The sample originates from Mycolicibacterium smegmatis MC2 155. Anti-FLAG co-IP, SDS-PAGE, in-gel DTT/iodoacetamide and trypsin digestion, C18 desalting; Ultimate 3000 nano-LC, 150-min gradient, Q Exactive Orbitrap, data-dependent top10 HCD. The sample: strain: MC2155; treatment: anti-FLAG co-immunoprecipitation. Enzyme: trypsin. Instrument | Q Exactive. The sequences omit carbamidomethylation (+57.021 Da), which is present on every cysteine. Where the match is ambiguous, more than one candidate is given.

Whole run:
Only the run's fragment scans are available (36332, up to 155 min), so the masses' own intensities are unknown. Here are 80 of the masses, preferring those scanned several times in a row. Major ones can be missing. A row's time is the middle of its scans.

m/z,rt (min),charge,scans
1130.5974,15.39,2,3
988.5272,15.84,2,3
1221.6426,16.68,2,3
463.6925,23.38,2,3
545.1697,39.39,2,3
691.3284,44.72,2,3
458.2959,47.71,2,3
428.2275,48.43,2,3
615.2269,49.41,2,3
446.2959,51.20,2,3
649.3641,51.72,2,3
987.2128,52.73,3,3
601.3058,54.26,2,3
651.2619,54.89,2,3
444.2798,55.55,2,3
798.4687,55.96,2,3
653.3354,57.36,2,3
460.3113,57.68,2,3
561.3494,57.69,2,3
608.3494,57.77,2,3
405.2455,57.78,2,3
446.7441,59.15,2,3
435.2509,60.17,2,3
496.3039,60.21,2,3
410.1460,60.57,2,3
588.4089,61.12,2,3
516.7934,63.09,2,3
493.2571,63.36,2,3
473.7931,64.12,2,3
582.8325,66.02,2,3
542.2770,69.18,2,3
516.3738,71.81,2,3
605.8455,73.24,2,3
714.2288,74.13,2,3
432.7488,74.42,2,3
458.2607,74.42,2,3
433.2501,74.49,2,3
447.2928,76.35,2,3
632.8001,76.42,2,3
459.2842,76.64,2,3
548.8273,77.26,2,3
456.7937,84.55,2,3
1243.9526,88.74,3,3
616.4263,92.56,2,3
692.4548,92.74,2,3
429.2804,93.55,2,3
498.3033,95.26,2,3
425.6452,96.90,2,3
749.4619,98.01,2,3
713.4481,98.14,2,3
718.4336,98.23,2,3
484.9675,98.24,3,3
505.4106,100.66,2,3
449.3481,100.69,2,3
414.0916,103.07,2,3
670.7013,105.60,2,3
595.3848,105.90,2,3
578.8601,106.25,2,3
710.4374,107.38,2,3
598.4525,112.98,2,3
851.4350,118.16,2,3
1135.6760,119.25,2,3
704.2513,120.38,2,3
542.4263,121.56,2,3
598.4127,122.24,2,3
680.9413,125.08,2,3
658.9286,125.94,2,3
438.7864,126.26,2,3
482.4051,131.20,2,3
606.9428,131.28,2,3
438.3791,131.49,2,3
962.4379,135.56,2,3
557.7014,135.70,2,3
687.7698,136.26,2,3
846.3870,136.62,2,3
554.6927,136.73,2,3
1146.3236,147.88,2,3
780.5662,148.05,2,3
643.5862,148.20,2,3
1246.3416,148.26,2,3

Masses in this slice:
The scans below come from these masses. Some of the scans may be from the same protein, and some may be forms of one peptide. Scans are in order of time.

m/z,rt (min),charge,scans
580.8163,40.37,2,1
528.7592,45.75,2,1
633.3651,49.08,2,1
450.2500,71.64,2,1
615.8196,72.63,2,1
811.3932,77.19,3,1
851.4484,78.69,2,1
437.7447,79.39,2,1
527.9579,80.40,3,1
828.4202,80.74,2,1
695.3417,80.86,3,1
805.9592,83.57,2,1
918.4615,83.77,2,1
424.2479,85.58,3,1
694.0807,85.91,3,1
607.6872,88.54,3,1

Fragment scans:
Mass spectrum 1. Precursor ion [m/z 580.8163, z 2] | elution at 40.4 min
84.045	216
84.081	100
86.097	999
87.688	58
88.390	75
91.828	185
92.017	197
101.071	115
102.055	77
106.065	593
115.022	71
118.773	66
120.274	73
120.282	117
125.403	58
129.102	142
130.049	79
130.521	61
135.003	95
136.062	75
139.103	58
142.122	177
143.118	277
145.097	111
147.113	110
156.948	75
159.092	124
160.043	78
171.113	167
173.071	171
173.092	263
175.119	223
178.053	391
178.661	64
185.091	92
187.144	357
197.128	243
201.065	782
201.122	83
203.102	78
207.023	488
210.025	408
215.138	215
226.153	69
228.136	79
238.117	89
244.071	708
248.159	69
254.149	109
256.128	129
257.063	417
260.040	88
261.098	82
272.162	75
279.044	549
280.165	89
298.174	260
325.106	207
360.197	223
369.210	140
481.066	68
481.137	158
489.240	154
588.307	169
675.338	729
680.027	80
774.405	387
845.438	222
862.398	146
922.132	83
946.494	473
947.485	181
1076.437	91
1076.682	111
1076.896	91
Leading candidate: ITTAVSVEGQR (confidence 99%)
Peaks accounted for: y_1 = 175.119, y_3 = 360.197, y_4 = 489.240, y_5 = 588.307, y_6 = 675.338, y_7 = 774.405, y_8 = 845.438, y_9 = 946.494, b_2 = 215.138, b_2-H2O = 197.128, b_3-H2O = 298.174, b_4-H2O = 369.210, a_2 = 187.144, internal TAV-H2O = 254.149, internal TAV = 272.162, imm E-H2O = 84.045, imm L/I = 86.097, imm Q = 101.071, imm E = 102.055

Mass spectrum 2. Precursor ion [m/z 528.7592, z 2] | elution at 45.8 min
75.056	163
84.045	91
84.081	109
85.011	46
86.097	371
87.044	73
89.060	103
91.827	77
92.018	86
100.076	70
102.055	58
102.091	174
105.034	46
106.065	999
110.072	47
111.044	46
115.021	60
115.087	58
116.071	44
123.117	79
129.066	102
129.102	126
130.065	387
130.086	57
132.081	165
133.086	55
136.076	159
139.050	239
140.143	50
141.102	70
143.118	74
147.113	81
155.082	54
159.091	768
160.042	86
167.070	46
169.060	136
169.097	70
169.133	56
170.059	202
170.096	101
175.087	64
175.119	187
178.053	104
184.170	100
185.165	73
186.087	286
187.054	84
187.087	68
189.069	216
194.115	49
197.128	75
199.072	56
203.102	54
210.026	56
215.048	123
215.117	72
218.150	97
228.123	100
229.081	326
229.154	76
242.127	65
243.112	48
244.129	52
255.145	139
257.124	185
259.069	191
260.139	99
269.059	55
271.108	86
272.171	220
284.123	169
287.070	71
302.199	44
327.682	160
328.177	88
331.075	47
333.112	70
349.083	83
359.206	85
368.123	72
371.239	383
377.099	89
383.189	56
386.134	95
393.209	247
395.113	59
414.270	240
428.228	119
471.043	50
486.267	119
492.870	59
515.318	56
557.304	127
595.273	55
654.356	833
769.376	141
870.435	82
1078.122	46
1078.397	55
Leading candidate: WTDPADVPR (confidence 99%)
Peaks accounted for: y_1 = 175.119, y_2 = 272.171, y_3 = 371.239, y_4 = 486.267, y_5 = 557.304, y_6 = 654.356, y_6++ = 327.682, y_7 = 769.376, y_8 = 870.435, y_2-NH3 = 255.145, a_2 = 260.139, internal DPA = 284.123, internal PADV = 383.189, imm W = 159.091

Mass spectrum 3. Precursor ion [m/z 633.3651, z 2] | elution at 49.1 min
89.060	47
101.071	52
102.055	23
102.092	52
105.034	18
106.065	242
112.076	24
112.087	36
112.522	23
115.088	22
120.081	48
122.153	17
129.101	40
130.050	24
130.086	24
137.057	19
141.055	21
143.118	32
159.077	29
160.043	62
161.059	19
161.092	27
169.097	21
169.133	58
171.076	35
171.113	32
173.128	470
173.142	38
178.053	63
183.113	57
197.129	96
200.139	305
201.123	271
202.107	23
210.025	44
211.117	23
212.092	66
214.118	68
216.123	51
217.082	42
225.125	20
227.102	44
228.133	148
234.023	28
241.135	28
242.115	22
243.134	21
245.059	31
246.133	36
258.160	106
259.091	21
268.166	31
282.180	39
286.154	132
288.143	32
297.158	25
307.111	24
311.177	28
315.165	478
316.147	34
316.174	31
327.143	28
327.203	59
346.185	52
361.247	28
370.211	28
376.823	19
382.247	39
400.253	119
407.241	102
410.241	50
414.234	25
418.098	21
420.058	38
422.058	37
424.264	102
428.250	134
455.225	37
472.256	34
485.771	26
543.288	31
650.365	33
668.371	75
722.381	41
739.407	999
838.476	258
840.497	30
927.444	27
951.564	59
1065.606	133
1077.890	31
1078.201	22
Leading candidate: TVNIVPVARPEA (confidence 99%)
Peaks accounted for: y_3 = 316.147, y_4 = 472.256, y_5 = 543.288, y_7 = 739.407, y_7++ = 370.211, y_8 = 838.476, y_9 = 951.564, y_10 = 1065.606, b_2 = 201.123, b_3 = 315.165, b_4 = 428.250, y_4-NH3 = 455.225, y_7-NH3 = 722.381, b_2-H2O = 183.113, b_3-H2O = 297.158, b_4-H2O = 410.241, a_2 = 173.128, a_4 = 400.253, internal VA-CO = 143.118, internal VP-CO = 169.133, internal VA = 171.113, internal VP = 197.129, internal NI-CO = 200.139, internal VN = 214.118, internal PE = 227.102, internal NI = 228.133, internal PVA = 268.166, internal VNI = 327.203, internal PVAR = 424.264, internal PVARPE = 650.365, imm E = 102.055, imm R-NH3 = 112.087

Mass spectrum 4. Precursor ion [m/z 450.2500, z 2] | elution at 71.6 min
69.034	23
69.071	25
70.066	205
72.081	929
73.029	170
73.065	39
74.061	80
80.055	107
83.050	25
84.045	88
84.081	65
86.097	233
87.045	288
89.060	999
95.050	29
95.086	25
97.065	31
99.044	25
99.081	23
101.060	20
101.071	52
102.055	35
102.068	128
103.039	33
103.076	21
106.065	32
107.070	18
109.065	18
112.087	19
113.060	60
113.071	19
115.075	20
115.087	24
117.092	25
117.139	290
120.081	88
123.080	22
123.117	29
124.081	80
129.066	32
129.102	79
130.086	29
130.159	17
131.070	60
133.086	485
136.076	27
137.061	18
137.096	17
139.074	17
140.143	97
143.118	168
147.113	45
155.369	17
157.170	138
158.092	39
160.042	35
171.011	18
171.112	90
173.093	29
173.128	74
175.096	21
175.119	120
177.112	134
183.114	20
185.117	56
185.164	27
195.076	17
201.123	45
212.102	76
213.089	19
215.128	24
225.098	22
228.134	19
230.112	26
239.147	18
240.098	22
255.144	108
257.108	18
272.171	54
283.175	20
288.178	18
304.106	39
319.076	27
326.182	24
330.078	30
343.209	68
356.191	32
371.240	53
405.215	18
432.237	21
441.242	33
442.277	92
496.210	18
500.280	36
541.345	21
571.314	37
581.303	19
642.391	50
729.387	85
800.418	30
Leading candidate: QETVVAPR (confidence 99%)
Peaks accounted for: y_1 = 175.119, y_2 = 272.171, y_3 = 343.209, y_4 = 442.277, y_5 = 541.345, y_6 = 642.391, y_1-NH3 = 158.092, y_2-NH3 = 255.144, y_3-NH3 = 326.182, b_2-H2O = 240.098, a_1 = 101.071, a_2 = 230.112, precursor-H2O++ = 441.242, imm P = 70.066, imm V = 72.081, imm T = 74.061, imm E-H2O = 84.045, imm E = 102.055, imm R-NH3 = 112.087

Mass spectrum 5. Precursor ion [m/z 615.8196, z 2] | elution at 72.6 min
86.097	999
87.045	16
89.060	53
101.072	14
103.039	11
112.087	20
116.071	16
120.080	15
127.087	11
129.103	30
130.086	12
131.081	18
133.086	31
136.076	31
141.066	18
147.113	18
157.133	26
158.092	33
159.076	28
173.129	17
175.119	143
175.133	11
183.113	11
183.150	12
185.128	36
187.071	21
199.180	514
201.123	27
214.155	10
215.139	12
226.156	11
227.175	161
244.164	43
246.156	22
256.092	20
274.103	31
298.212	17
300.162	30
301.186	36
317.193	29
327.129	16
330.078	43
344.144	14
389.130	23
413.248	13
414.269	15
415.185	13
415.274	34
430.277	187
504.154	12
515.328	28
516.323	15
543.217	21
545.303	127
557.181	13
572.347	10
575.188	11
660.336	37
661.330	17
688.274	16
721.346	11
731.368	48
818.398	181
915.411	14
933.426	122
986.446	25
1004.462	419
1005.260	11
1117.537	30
Leading candidate: IIADSADDLAAR (confidence 99%)
Peaks accounted for: y_1 = 175.119, y_2 = 246.156, y_3 = 317.193, y_4 = 430.277, y_5 = 545.303, y_6 = 660.336, y_7 = 731.368, y_8 = 818.398, y_9 = 933.426, y_10 = 1004.462, b_2 = 227.175, b_3 = 298.212, y_1-NH3 = 158.092, y_4-NH3 = 413.248, y_9-H2O = 915.411, y_10-H2O = 986.446, a_2 = 199.180, internal SA-CO = 131.081, internal SA-H2O = 141.066, internal IA-CO = 157.133, internal SA = 159.076, internal IA = 185.128, internal AD = 187.071, internal ADS-H2O = 256.092, internal ADS = 274.103, internal DDL = 344.144, internal DSAD = 389.130, internal ADDL = 415.185, imm L/I = 86.097, imm R-NH3 = 112.087

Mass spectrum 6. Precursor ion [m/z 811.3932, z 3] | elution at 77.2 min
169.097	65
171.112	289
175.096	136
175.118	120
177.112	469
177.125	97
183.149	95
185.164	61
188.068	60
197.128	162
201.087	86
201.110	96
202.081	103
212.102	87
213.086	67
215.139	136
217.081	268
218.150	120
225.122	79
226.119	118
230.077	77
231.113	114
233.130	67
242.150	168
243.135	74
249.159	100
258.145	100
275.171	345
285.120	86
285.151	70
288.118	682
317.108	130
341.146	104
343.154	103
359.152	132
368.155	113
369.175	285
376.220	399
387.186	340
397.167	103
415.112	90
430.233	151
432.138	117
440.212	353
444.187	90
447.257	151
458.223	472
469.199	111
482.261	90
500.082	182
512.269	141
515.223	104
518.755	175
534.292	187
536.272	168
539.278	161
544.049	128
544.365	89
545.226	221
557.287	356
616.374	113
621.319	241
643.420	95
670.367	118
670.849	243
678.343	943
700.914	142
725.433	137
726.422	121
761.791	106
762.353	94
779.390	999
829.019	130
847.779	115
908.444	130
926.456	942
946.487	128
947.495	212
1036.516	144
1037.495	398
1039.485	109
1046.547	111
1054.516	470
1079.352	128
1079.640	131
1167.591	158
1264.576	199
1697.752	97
Leading candidate: AVSEAVIDNSDYIQFTGSSATGAK with an M+1 precursor (confidence 99%)
Peaks accounted for: y_2 = 218.150, y_3 = 275.171, y_4 = 376.220, y_5 = 447.257, y_6 = 534.292, y_7 = 621.319, y_8 = 678.343, y_9 = 779.390, y_10 = 926.456, y_11 = 1054.516, y_12 = 1167.591, b_2 = 171.112, b_3 = 258.145, b_4 = 387.186, b_5 = 458.223, b_6 = 557.287, b_7 = 670.367, b_12 = 1264.576, y_5-NH3 = 430.233, y_9-NH3 = 762.353, y_10-H2O = 908.444, y_11-H2O = 1036.516, y_11-NH3 = 1037.495, y_11-H2O++ = 518.755, b_4-H2O = 369.175, b_5-H2O = 440.212, b_6-H2O = 539.278, internal EA = 201.087, internal NS = 202.081, internal SE = 217.081, internal DN = 230.077, internal IQ = 242.150, internal SEA = 288.118, internal DNS = 317.108, internal DNSD = 432.138

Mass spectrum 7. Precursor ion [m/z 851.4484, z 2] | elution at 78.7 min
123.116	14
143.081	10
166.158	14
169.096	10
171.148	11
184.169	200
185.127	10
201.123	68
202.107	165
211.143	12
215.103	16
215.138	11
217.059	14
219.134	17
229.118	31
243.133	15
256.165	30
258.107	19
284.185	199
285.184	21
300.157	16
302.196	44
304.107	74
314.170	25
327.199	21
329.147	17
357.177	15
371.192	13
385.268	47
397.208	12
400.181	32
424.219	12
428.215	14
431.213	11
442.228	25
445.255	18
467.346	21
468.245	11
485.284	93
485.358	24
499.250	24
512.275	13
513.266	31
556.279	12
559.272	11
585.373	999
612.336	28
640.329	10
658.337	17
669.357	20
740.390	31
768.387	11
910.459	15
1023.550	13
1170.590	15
Leading candidate: AAIADAVGASTLEVVDLS (confidence 90%)
Peaks accounted for: y_2 = 219.134, b_2 = 143.081, b_3 = 256.165, b_4 = 327.199, b_5 = 442.228, b_6 = 513.266, b_7 = 612.336, b_8 = 669.357, b_9 = 740.390, b_13 = 1170.590, y_2-H2O = 201.123, b_5-H2O = 424.219, b_11-H2O = 910.459, b_12-H2O = 1023.550

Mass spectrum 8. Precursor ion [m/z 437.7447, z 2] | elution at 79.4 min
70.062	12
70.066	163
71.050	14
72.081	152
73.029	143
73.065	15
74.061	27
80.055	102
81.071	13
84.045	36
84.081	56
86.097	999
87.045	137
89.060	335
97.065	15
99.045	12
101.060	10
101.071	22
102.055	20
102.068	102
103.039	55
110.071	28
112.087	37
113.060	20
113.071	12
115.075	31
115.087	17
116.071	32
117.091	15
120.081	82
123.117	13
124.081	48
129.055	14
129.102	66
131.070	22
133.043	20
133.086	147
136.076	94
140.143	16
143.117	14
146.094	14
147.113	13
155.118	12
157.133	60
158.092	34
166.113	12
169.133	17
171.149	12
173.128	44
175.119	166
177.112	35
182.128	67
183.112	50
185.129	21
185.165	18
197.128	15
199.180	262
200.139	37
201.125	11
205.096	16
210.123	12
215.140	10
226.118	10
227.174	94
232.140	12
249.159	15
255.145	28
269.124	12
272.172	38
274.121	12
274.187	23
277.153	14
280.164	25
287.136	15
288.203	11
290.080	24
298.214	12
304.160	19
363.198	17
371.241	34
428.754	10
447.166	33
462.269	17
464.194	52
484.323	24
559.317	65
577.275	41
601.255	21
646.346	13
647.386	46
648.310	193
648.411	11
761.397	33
Leading candidate: LLAICER (confidence 99%)
Peaks accounted for: y_1 = 175.119, y_2 = 304.160, y_3 = 464.194, y_4 = 577.275, y_5 = 648.310, y_6 = 761.397, b_2 = 227.174, b_3 = 298.214, y_1-NH3 = 158.092, y_2-NH3 = 287.136, y_3-NH3 = 447.166, a_2 = 199.180, imm E-H2O = 84.045, imm L/I = 86.097, imm E = 102.055, imm R-NH3 = 112.087, imm C(cam) = 133.043

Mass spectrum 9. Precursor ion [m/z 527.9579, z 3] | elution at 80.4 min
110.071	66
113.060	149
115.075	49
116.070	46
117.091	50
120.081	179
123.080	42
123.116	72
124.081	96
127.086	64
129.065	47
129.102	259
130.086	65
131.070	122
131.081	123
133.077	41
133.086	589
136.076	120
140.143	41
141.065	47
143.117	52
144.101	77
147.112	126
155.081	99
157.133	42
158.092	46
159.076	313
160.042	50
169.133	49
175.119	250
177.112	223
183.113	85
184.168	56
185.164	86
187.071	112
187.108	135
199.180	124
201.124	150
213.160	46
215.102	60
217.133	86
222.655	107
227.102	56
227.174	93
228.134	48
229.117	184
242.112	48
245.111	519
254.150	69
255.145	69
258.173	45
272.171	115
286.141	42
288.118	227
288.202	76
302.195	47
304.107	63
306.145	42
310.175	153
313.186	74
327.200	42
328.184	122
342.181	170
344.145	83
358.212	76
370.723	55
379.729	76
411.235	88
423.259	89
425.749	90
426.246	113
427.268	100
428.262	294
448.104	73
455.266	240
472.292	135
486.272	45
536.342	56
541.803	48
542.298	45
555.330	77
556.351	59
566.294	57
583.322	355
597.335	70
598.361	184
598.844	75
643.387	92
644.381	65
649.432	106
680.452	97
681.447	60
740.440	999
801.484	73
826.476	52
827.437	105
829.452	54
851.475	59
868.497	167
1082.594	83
Leading candidate: TGEVLDVQPSKPGVR (confidence 99%)
Peaks accounted for: y_1 = 175.119, y_4 = 428.262, y_5 = 556.351, y_6 = 643.387, y_7 = 740.440, y_7++ = 370.723, y_8 = 868.497, y_10 = 1082.594, y_10++ = 541.803, b_2 = 159.076, b_3 = 288.118, y_1-NH3 = 158.092, y_4-NH3 = 411.235, y_8-NH3 = 851.475, y_8-H2O++ = 425.749, b_2-H2O = 141.065, a_2 = 131.081, internal PGV = 254.150, internal GEV = 286.141, internal PSK = 313.186, internal VLD = 328.184

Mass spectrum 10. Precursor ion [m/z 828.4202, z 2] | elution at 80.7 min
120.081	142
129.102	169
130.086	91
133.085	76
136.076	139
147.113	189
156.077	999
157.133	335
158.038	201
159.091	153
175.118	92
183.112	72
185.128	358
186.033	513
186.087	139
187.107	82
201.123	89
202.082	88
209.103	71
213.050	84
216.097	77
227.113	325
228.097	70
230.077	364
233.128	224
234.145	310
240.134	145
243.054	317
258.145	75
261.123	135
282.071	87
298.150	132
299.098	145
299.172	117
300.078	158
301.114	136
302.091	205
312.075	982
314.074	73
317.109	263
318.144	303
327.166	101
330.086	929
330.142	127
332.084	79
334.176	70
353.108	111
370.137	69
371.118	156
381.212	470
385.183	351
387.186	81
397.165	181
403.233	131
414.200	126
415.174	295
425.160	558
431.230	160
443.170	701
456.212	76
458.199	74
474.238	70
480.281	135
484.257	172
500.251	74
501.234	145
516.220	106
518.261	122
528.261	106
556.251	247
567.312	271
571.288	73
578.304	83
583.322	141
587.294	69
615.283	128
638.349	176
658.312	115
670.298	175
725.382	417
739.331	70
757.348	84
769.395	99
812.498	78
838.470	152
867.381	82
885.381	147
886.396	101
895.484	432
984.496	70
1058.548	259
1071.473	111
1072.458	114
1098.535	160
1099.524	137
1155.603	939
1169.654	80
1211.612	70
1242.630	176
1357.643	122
Leading candidate: LANDSPYGLSASVFSK (confidence 99%)
Peaks accounted for: y_1 = 147.113, y_2 = 234.145, y_3 = 381.212, y_4 = 480.281, y_5 = 567.312, y_6 = 638.349, y_7 = 725.382, y_8 = 838.470, y_9 = 895.484, y_10 = 1058.548, y_11 = 1155.603, y_11++ = 578.304, y_12 = 1242.630, b_2 = 185.128, b_3 = 299.172, b_4 = 414.200, b_5 = 501.234, y_1-H2O = 129.102, y_1-NH3 = 130.086, a_2 = 157.133, internal GLS-H2O = 240.134, internal GLS = 258.145, internal NDS-H2O = 299.098, internal AND = 301.114, internal NDS = 317.109, internal PYG = 318.144, internal YGL = 334.176, internal PYGL = 431.230, internal PYGLS = 518.261, imm F = 120.081, imm Y = 136.076

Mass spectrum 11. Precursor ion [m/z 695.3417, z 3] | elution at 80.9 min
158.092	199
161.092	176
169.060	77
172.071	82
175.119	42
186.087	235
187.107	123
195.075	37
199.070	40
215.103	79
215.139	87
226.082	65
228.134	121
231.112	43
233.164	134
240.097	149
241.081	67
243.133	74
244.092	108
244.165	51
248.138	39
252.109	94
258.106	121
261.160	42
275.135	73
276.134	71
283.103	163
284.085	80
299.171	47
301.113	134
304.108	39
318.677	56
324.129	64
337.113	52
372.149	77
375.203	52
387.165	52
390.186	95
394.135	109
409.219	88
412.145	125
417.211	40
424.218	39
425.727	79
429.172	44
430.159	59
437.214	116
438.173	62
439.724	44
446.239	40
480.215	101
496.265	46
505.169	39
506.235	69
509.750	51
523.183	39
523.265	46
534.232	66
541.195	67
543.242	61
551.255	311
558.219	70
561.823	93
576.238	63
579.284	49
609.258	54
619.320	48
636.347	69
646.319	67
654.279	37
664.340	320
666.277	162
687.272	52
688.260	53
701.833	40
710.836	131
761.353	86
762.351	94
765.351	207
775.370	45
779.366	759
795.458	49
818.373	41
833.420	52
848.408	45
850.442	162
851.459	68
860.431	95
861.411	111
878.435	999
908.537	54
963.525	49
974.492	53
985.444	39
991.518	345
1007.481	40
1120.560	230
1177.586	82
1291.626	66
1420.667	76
Leading candidate: unidentified

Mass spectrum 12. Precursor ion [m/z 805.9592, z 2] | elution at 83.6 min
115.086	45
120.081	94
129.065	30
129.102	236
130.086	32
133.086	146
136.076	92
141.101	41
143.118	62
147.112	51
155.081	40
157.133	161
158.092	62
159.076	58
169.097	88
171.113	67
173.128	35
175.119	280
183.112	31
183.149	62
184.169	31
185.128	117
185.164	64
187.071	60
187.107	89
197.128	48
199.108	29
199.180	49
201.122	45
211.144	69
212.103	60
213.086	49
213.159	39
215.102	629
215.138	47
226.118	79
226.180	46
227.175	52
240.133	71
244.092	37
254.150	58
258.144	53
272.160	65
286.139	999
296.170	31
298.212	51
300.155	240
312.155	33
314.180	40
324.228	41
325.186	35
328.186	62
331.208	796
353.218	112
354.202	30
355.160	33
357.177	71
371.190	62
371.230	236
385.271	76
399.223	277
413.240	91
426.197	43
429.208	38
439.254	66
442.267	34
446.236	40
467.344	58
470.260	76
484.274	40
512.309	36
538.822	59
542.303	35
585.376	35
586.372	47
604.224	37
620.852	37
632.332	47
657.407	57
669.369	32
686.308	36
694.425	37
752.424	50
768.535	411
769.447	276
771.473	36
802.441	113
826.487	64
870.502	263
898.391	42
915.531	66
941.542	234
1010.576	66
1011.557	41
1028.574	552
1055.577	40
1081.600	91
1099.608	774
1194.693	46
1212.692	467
Leading candidate: VDAIIASATPLLDGVR (confidence 99%)
Peaks accounted for: y_1 = 175.119, y_3 = 331.208, y_4 = 446.236, y_8 = 870.502, y_9 = 941.542, y_10 = 1028.574, y_11 = 1099.608, y_12 = 1212.692, b_2 = 215.102, b_3 = 286.139, b_4 = 399.223, b_5 = 512.309, y_1-NH3 = 158.092, y_3-NH3 = 314.180, y_4-NH3 = 429.208, y_7-NH3 = 752.424, y_11-H2O = 1081.600, a_2 = 187.107, a_3 = 258.144, a_4 = 371.230, internal AI-CO = 157.133, internal AS = 159.076, internal TP-CO = 171.113, internal PL-CO = 183.149, internal AI = 185.128, internal DA = 187.071, internal TP = 199.108, internal II-CO = 199.180, internal PL = 211.144, internal II = 227.175, internal IAS-H2O = 254.150, internal IAS = 272.160, internal AII = 298.212, internal DAI = 300.155, internal PLL = 324.228, internal SATP = 357.177, internal DAII = 413.240, internal PLLD = 439.254

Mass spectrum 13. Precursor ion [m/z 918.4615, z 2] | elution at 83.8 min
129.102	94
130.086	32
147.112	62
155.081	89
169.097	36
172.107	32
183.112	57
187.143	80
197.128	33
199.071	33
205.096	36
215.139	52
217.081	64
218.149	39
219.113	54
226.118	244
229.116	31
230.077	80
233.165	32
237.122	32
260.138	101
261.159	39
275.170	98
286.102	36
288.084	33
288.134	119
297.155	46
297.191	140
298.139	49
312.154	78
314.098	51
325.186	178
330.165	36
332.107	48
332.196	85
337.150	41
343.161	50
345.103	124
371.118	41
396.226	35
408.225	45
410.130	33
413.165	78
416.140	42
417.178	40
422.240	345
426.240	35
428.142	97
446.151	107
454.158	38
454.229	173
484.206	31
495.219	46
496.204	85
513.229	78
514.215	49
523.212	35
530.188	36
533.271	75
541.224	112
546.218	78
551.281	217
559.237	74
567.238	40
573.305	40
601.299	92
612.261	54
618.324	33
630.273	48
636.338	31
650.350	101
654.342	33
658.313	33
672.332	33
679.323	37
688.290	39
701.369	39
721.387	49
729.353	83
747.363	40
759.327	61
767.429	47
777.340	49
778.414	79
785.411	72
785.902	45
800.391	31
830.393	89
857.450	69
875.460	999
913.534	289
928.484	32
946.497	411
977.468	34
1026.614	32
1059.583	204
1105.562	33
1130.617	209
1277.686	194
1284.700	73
Leading candidate: GGDDTLFALAPGAVEFGAK (confidence 99%)
Peaks accounted for: y_1 = 147.112, y_2 = 218.149, y_3 = 275.170, y_4 = 422.240, y_5 = 551.281, y_6 = 650.350, y_7 = 721.387, y_8 = 778.414, y_9 = 875.460, y_10 = 946.497, y_11 = 1059.583, y_12 = 1130.617, y_13 = 1277.686, b_3 = 230.077, b_4 = 345.103, b_5 = 446.151, b_6 = 559.237, b_8 = 777.340, y_1-H2O = 129.102, y_1-NH3 = 130.086, y_5-H2O = 533.271, y_9-H2O = 857.450, y_10-H2O = 928.484, b_5-H2O = 428.142, b_6-H2O = 541.224, b_7-H2O = 688.290, b_8-H2O = 759.327, internal PG = 155.081, internal AP = 169.097, internal TL-CO = 187.143, internal TL-H2O = 197.128, internal DT-H2O = 199.071, internal FG = 205.096, internal TL = 215.139, internal DT = 217.081, internal FA = 219.113, internal APG = 226.118, internal VE = 229.116, internal LF-CO = 233.165, internal LF = 261.159, internal GDD = 288.084, internal APGA = 297.155, internal DTL-H2O = 312.154, internal DDT-H2O = 314.098, internal PGAV = 325.186, internal DTL = 330.165, internal DDT = 332.107, internal LFA = 332.196, internal PGAVE = 454.229, internal PGAVEF = 601.299

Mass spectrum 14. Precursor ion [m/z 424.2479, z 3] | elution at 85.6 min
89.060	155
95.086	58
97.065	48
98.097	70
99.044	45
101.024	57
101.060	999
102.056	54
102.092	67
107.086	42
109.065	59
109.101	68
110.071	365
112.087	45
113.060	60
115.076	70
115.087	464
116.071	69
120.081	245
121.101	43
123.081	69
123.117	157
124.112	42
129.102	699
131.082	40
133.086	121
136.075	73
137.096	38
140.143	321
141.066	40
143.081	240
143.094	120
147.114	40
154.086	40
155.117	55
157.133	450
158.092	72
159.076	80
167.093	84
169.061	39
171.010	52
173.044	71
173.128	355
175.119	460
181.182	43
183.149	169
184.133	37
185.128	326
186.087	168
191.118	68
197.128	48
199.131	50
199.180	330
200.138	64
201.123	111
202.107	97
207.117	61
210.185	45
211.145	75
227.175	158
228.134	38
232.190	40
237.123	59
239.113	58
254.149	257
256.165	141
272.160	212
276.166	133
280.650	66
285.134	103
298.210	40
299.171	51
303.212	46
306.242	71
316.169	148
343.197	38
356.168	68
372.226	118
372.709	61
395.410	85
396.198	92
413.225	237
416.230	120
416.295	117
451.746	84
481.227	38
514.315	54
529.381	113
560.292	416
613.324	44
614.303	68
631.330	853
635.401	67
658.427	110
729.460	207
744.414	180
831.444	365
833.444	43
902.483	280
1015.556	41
Leading candidate: AAILASIAFHTR (confidence 99%)
Peaks accounted for: y_1 = 175.119, y_2 = 276.166, y_3 = 413.225, y_3++ = 207.117, y_4 = 560.292, y_4++ = 280.650, y_5 = 631.330, y_5++ = 316.169, y_6 = 744.414, y_6++ = 372.709, y_7 = 831.444, y_7++ = 416.230, y_8 = 902.483, y_8++ = 451.746, b_2 = 143.081, b_3 = 256.165, y_1-NH3 = 158.092, y_3-NH3 = 396.198, y_5-H2O = 613.324, y_5-NH3 = 614.303, a_2 = 115.087, internal LAS-H2O = 254.149, internal LAS = 272.160, internal AIL = 298.210, internal ASIA = 343.197, imm H = 110.071, imm R-NH3 = 112.087, imm F = 120.081

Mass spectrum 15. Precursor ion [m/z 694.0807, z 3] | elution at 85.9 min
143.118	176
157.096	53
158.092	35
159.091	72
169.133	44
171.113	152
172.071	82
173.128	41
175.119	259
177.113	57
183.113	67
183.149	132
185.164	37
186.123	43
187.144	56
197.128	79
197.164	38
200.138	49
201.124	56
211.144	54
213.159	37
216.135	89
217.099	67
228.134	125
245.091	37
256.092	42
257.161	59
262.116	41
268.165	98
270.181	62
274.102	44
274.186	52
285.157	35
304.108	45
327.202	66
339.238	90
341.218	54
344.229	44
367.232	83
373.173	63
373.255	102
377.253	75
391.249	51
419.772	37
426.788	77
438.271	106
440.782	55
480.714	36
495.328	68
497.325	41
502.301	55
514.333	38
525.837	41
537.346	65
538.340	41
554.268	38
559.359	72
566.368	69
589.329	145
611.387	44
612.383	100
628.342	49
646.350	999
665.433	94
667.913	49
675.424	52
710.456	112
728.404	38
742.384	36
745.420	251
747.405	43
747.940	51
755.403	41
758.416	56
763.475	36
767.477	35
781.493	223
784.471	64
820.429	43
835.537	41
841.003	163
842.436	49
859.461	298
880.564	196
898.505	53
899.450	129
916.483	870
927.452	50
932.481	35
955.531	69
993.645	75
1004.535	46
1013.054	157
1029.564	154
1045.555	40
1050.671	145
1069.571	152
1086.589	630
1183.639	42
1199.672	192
Leading candidate: SKKPIGVAVLGLGNVGSEVVR with an M+1 precursor (confidence 99%)
Peaks accounted for: y_1 = 175.119, y_2 = 274.186, y_3 = 373.255, y_4 = 502.301, y_5 = 589.329, y_6 = 646.350, y_7 = 745.420, y_8 = 859.461, y_9 = 916.483, y_10 = 1029.564, y_11 = 1086.589, y_12 = 1199.672, b_2 = 216.135, b_3 = 344.229, b_6 = 611.387, b_7 = 710.456, b_8 = 781.493, b_8++ = 391.249, b_9 = 880.564, b_9++ = 440.782, b_10 = 993.645, b_10++ = 497.325, b_11 = 1050.671, b_11++ = 525.837, b_14++ = 667.913, y_1-NH3 = 158.092, y_2-NH3 = 257.161, y_6-H2O = 628.342, y_8-NH3 = 842.436, y_9-NH3 = 899.450, y_11-NH3 = 1069.571, b_3-NH3 = 327.202, b_8-H2O = 763.475, internal IG-CO = 143.118, internal GV = 157.096, internal IG = 171.113, internal GN = 172.071, internal PI-CO = 183.149, internal VL-CO = 185.164, internal PI = 211.144, internal VL = 213.159, internal GVA = 228.134, internal GSE-H2O = 256.092, internal PIG = 268.165, internal IGV = 270.181, internal GSE = 274.102, internal LGN = 285.157, internal KPI = 339.238, internal IGVA = 341.218, internal PIGV = 367.232, internal VGSE = 373.173, internal PIGVA = 438.271

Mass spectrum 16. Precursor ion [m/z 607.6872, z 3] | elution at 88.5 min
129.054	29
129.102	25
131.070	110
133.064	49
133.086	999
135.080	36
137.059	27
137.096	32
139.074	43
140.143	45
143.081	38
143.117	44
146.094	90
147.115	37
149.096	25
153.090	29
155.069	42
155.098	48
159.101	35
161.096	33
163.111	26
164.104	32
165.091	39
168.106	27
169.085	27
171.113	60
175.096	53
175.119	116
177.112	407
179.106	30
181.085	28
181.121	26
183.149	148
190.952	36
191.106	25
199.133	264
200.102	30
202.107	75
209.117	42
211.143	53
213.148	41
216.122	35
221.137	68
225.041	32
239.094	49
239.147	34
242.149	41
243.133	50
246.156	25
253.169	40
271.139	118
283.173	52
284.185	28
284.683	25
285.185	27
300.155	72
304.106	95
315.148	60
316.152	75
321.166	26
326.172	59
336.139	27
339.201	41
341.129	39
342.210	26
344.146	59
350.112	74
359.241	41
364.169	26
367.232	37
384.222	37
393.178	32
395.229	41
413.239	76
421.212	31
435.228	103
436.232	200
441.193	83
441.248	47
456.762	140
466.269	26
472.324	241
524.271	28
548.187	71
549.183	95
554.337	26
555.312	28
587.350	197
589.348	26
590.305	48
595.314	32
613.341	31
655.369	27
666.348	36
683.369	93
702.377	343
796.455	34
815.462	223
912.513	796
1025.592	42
Leading candidate: AAQLGIELLPLDDLLAR (confidence 99%)
Peaks accounted for: y_1 = 175.119, y_2 = 246.156, y_3 = 359.241, y_4 = 472.324, y_5 = 587.350, y_6 = 702.377, y_7 = 815.462, y_8 = 912.513, y_8++ = 456.762, y_9 = 1025.592, b_2 = 143.081, b_3 = 271.139, b_4 = 384.222, b_5 = 441.248, b_6 = 554.337, b_7 = 683.369, b_8 = 796.455, y_3-NH3 = 342.210, b_7-NH3 = 666.348, internal GIE = 300.155, internal PLD = 326.172, internal LDD = 344.146, internal LGIE = 413.239

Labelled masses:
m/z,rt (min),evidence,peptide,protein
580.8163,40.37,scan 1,ITTAVSVEGQR,D-amino acid dehydrogenase (I7GFL7)
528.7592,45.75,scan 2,WTDPADVPR,Aldehyde dehydrogenase (A0QQV4)
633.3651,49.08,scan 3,TVNIVPVARPEA,rpmA
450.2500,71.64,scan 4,QETVVAPR,Aldehyde dehydrogenase (A0QQV4)
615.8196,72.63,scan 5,IIADSADDLAAR,Homoserine dehydrogenase (A0R221)
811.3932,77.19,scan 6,AVSEAVIDNSDYIQFTGSSATGAK with an M+1 precursor,Aldehyde dehydrogenase (A0QQV4)
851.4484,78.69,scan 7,AAIADAVGASTLEVVDLS,serA
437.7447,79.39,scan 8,LLAICER,Homoserine dehydrogenase (A0R221)
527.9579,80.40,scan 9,TGEVLDVQPSKPGVR,D-amino acid dehydrogenase (I7GFL7)
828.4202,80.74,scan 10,LANDSPYGLSASVFSK,Aldehyde dehydrogenase (A0QQV4)
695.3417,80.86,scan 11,unknown,-
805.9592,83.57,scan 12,VDAIIASATPLLDGVR,D-amino acid dehydrogenase (I7GFL7)
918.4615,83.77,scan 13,GGDDTLFALAPGAVEFGAK,rpmA
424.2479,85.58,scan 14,AAILASIAFHTR,Homoserine dehydrogenase (A0R221)
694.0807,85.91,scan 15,SKKPIGVAVLGLGNVGSEVVR with an M+1 precursor,Homoserine dehydrogenase (A0R221)
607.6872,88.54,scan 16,AAQLGIELLPLDDLLAR,serA

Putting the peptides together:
- Scans 1, 9 and 12: 3 peptides of D-amino acid dehydrogenase (MSMEI_6126, I7GFL7). These scans cover residues 194-204, 228-242 and 331-346 of its 416 residues.
- Scans 2, 4, 6 and 10: 4 peptides of Aldehyde dehydrogenase (MSMEG_0889, A0QQV4). These scans cover residues 33-41, 206-229, 393-408 and 465-472 of its 509 residues.
- Scans 3 and 13: 2 peptides of Large ribosomal subunit protein bL27 (rpmA, A0R150). These scans cover residues 54-72 and 77-88 of its 88 residues.
- Scans 5, 8, 14 and 15: 4 peptides of Homoserine dehydrogenase (MSMEG_4957, A0R221). These scans cover residues 2-34, 206-217 and 248-254 of its 439 residues.
- Scans 7 and 16: 2 peptides of D-3-phosphoglycerate dehydrogenase (serA, I7FJ29). These scans cover residues 179-195 and 511-528 of its 528 residues.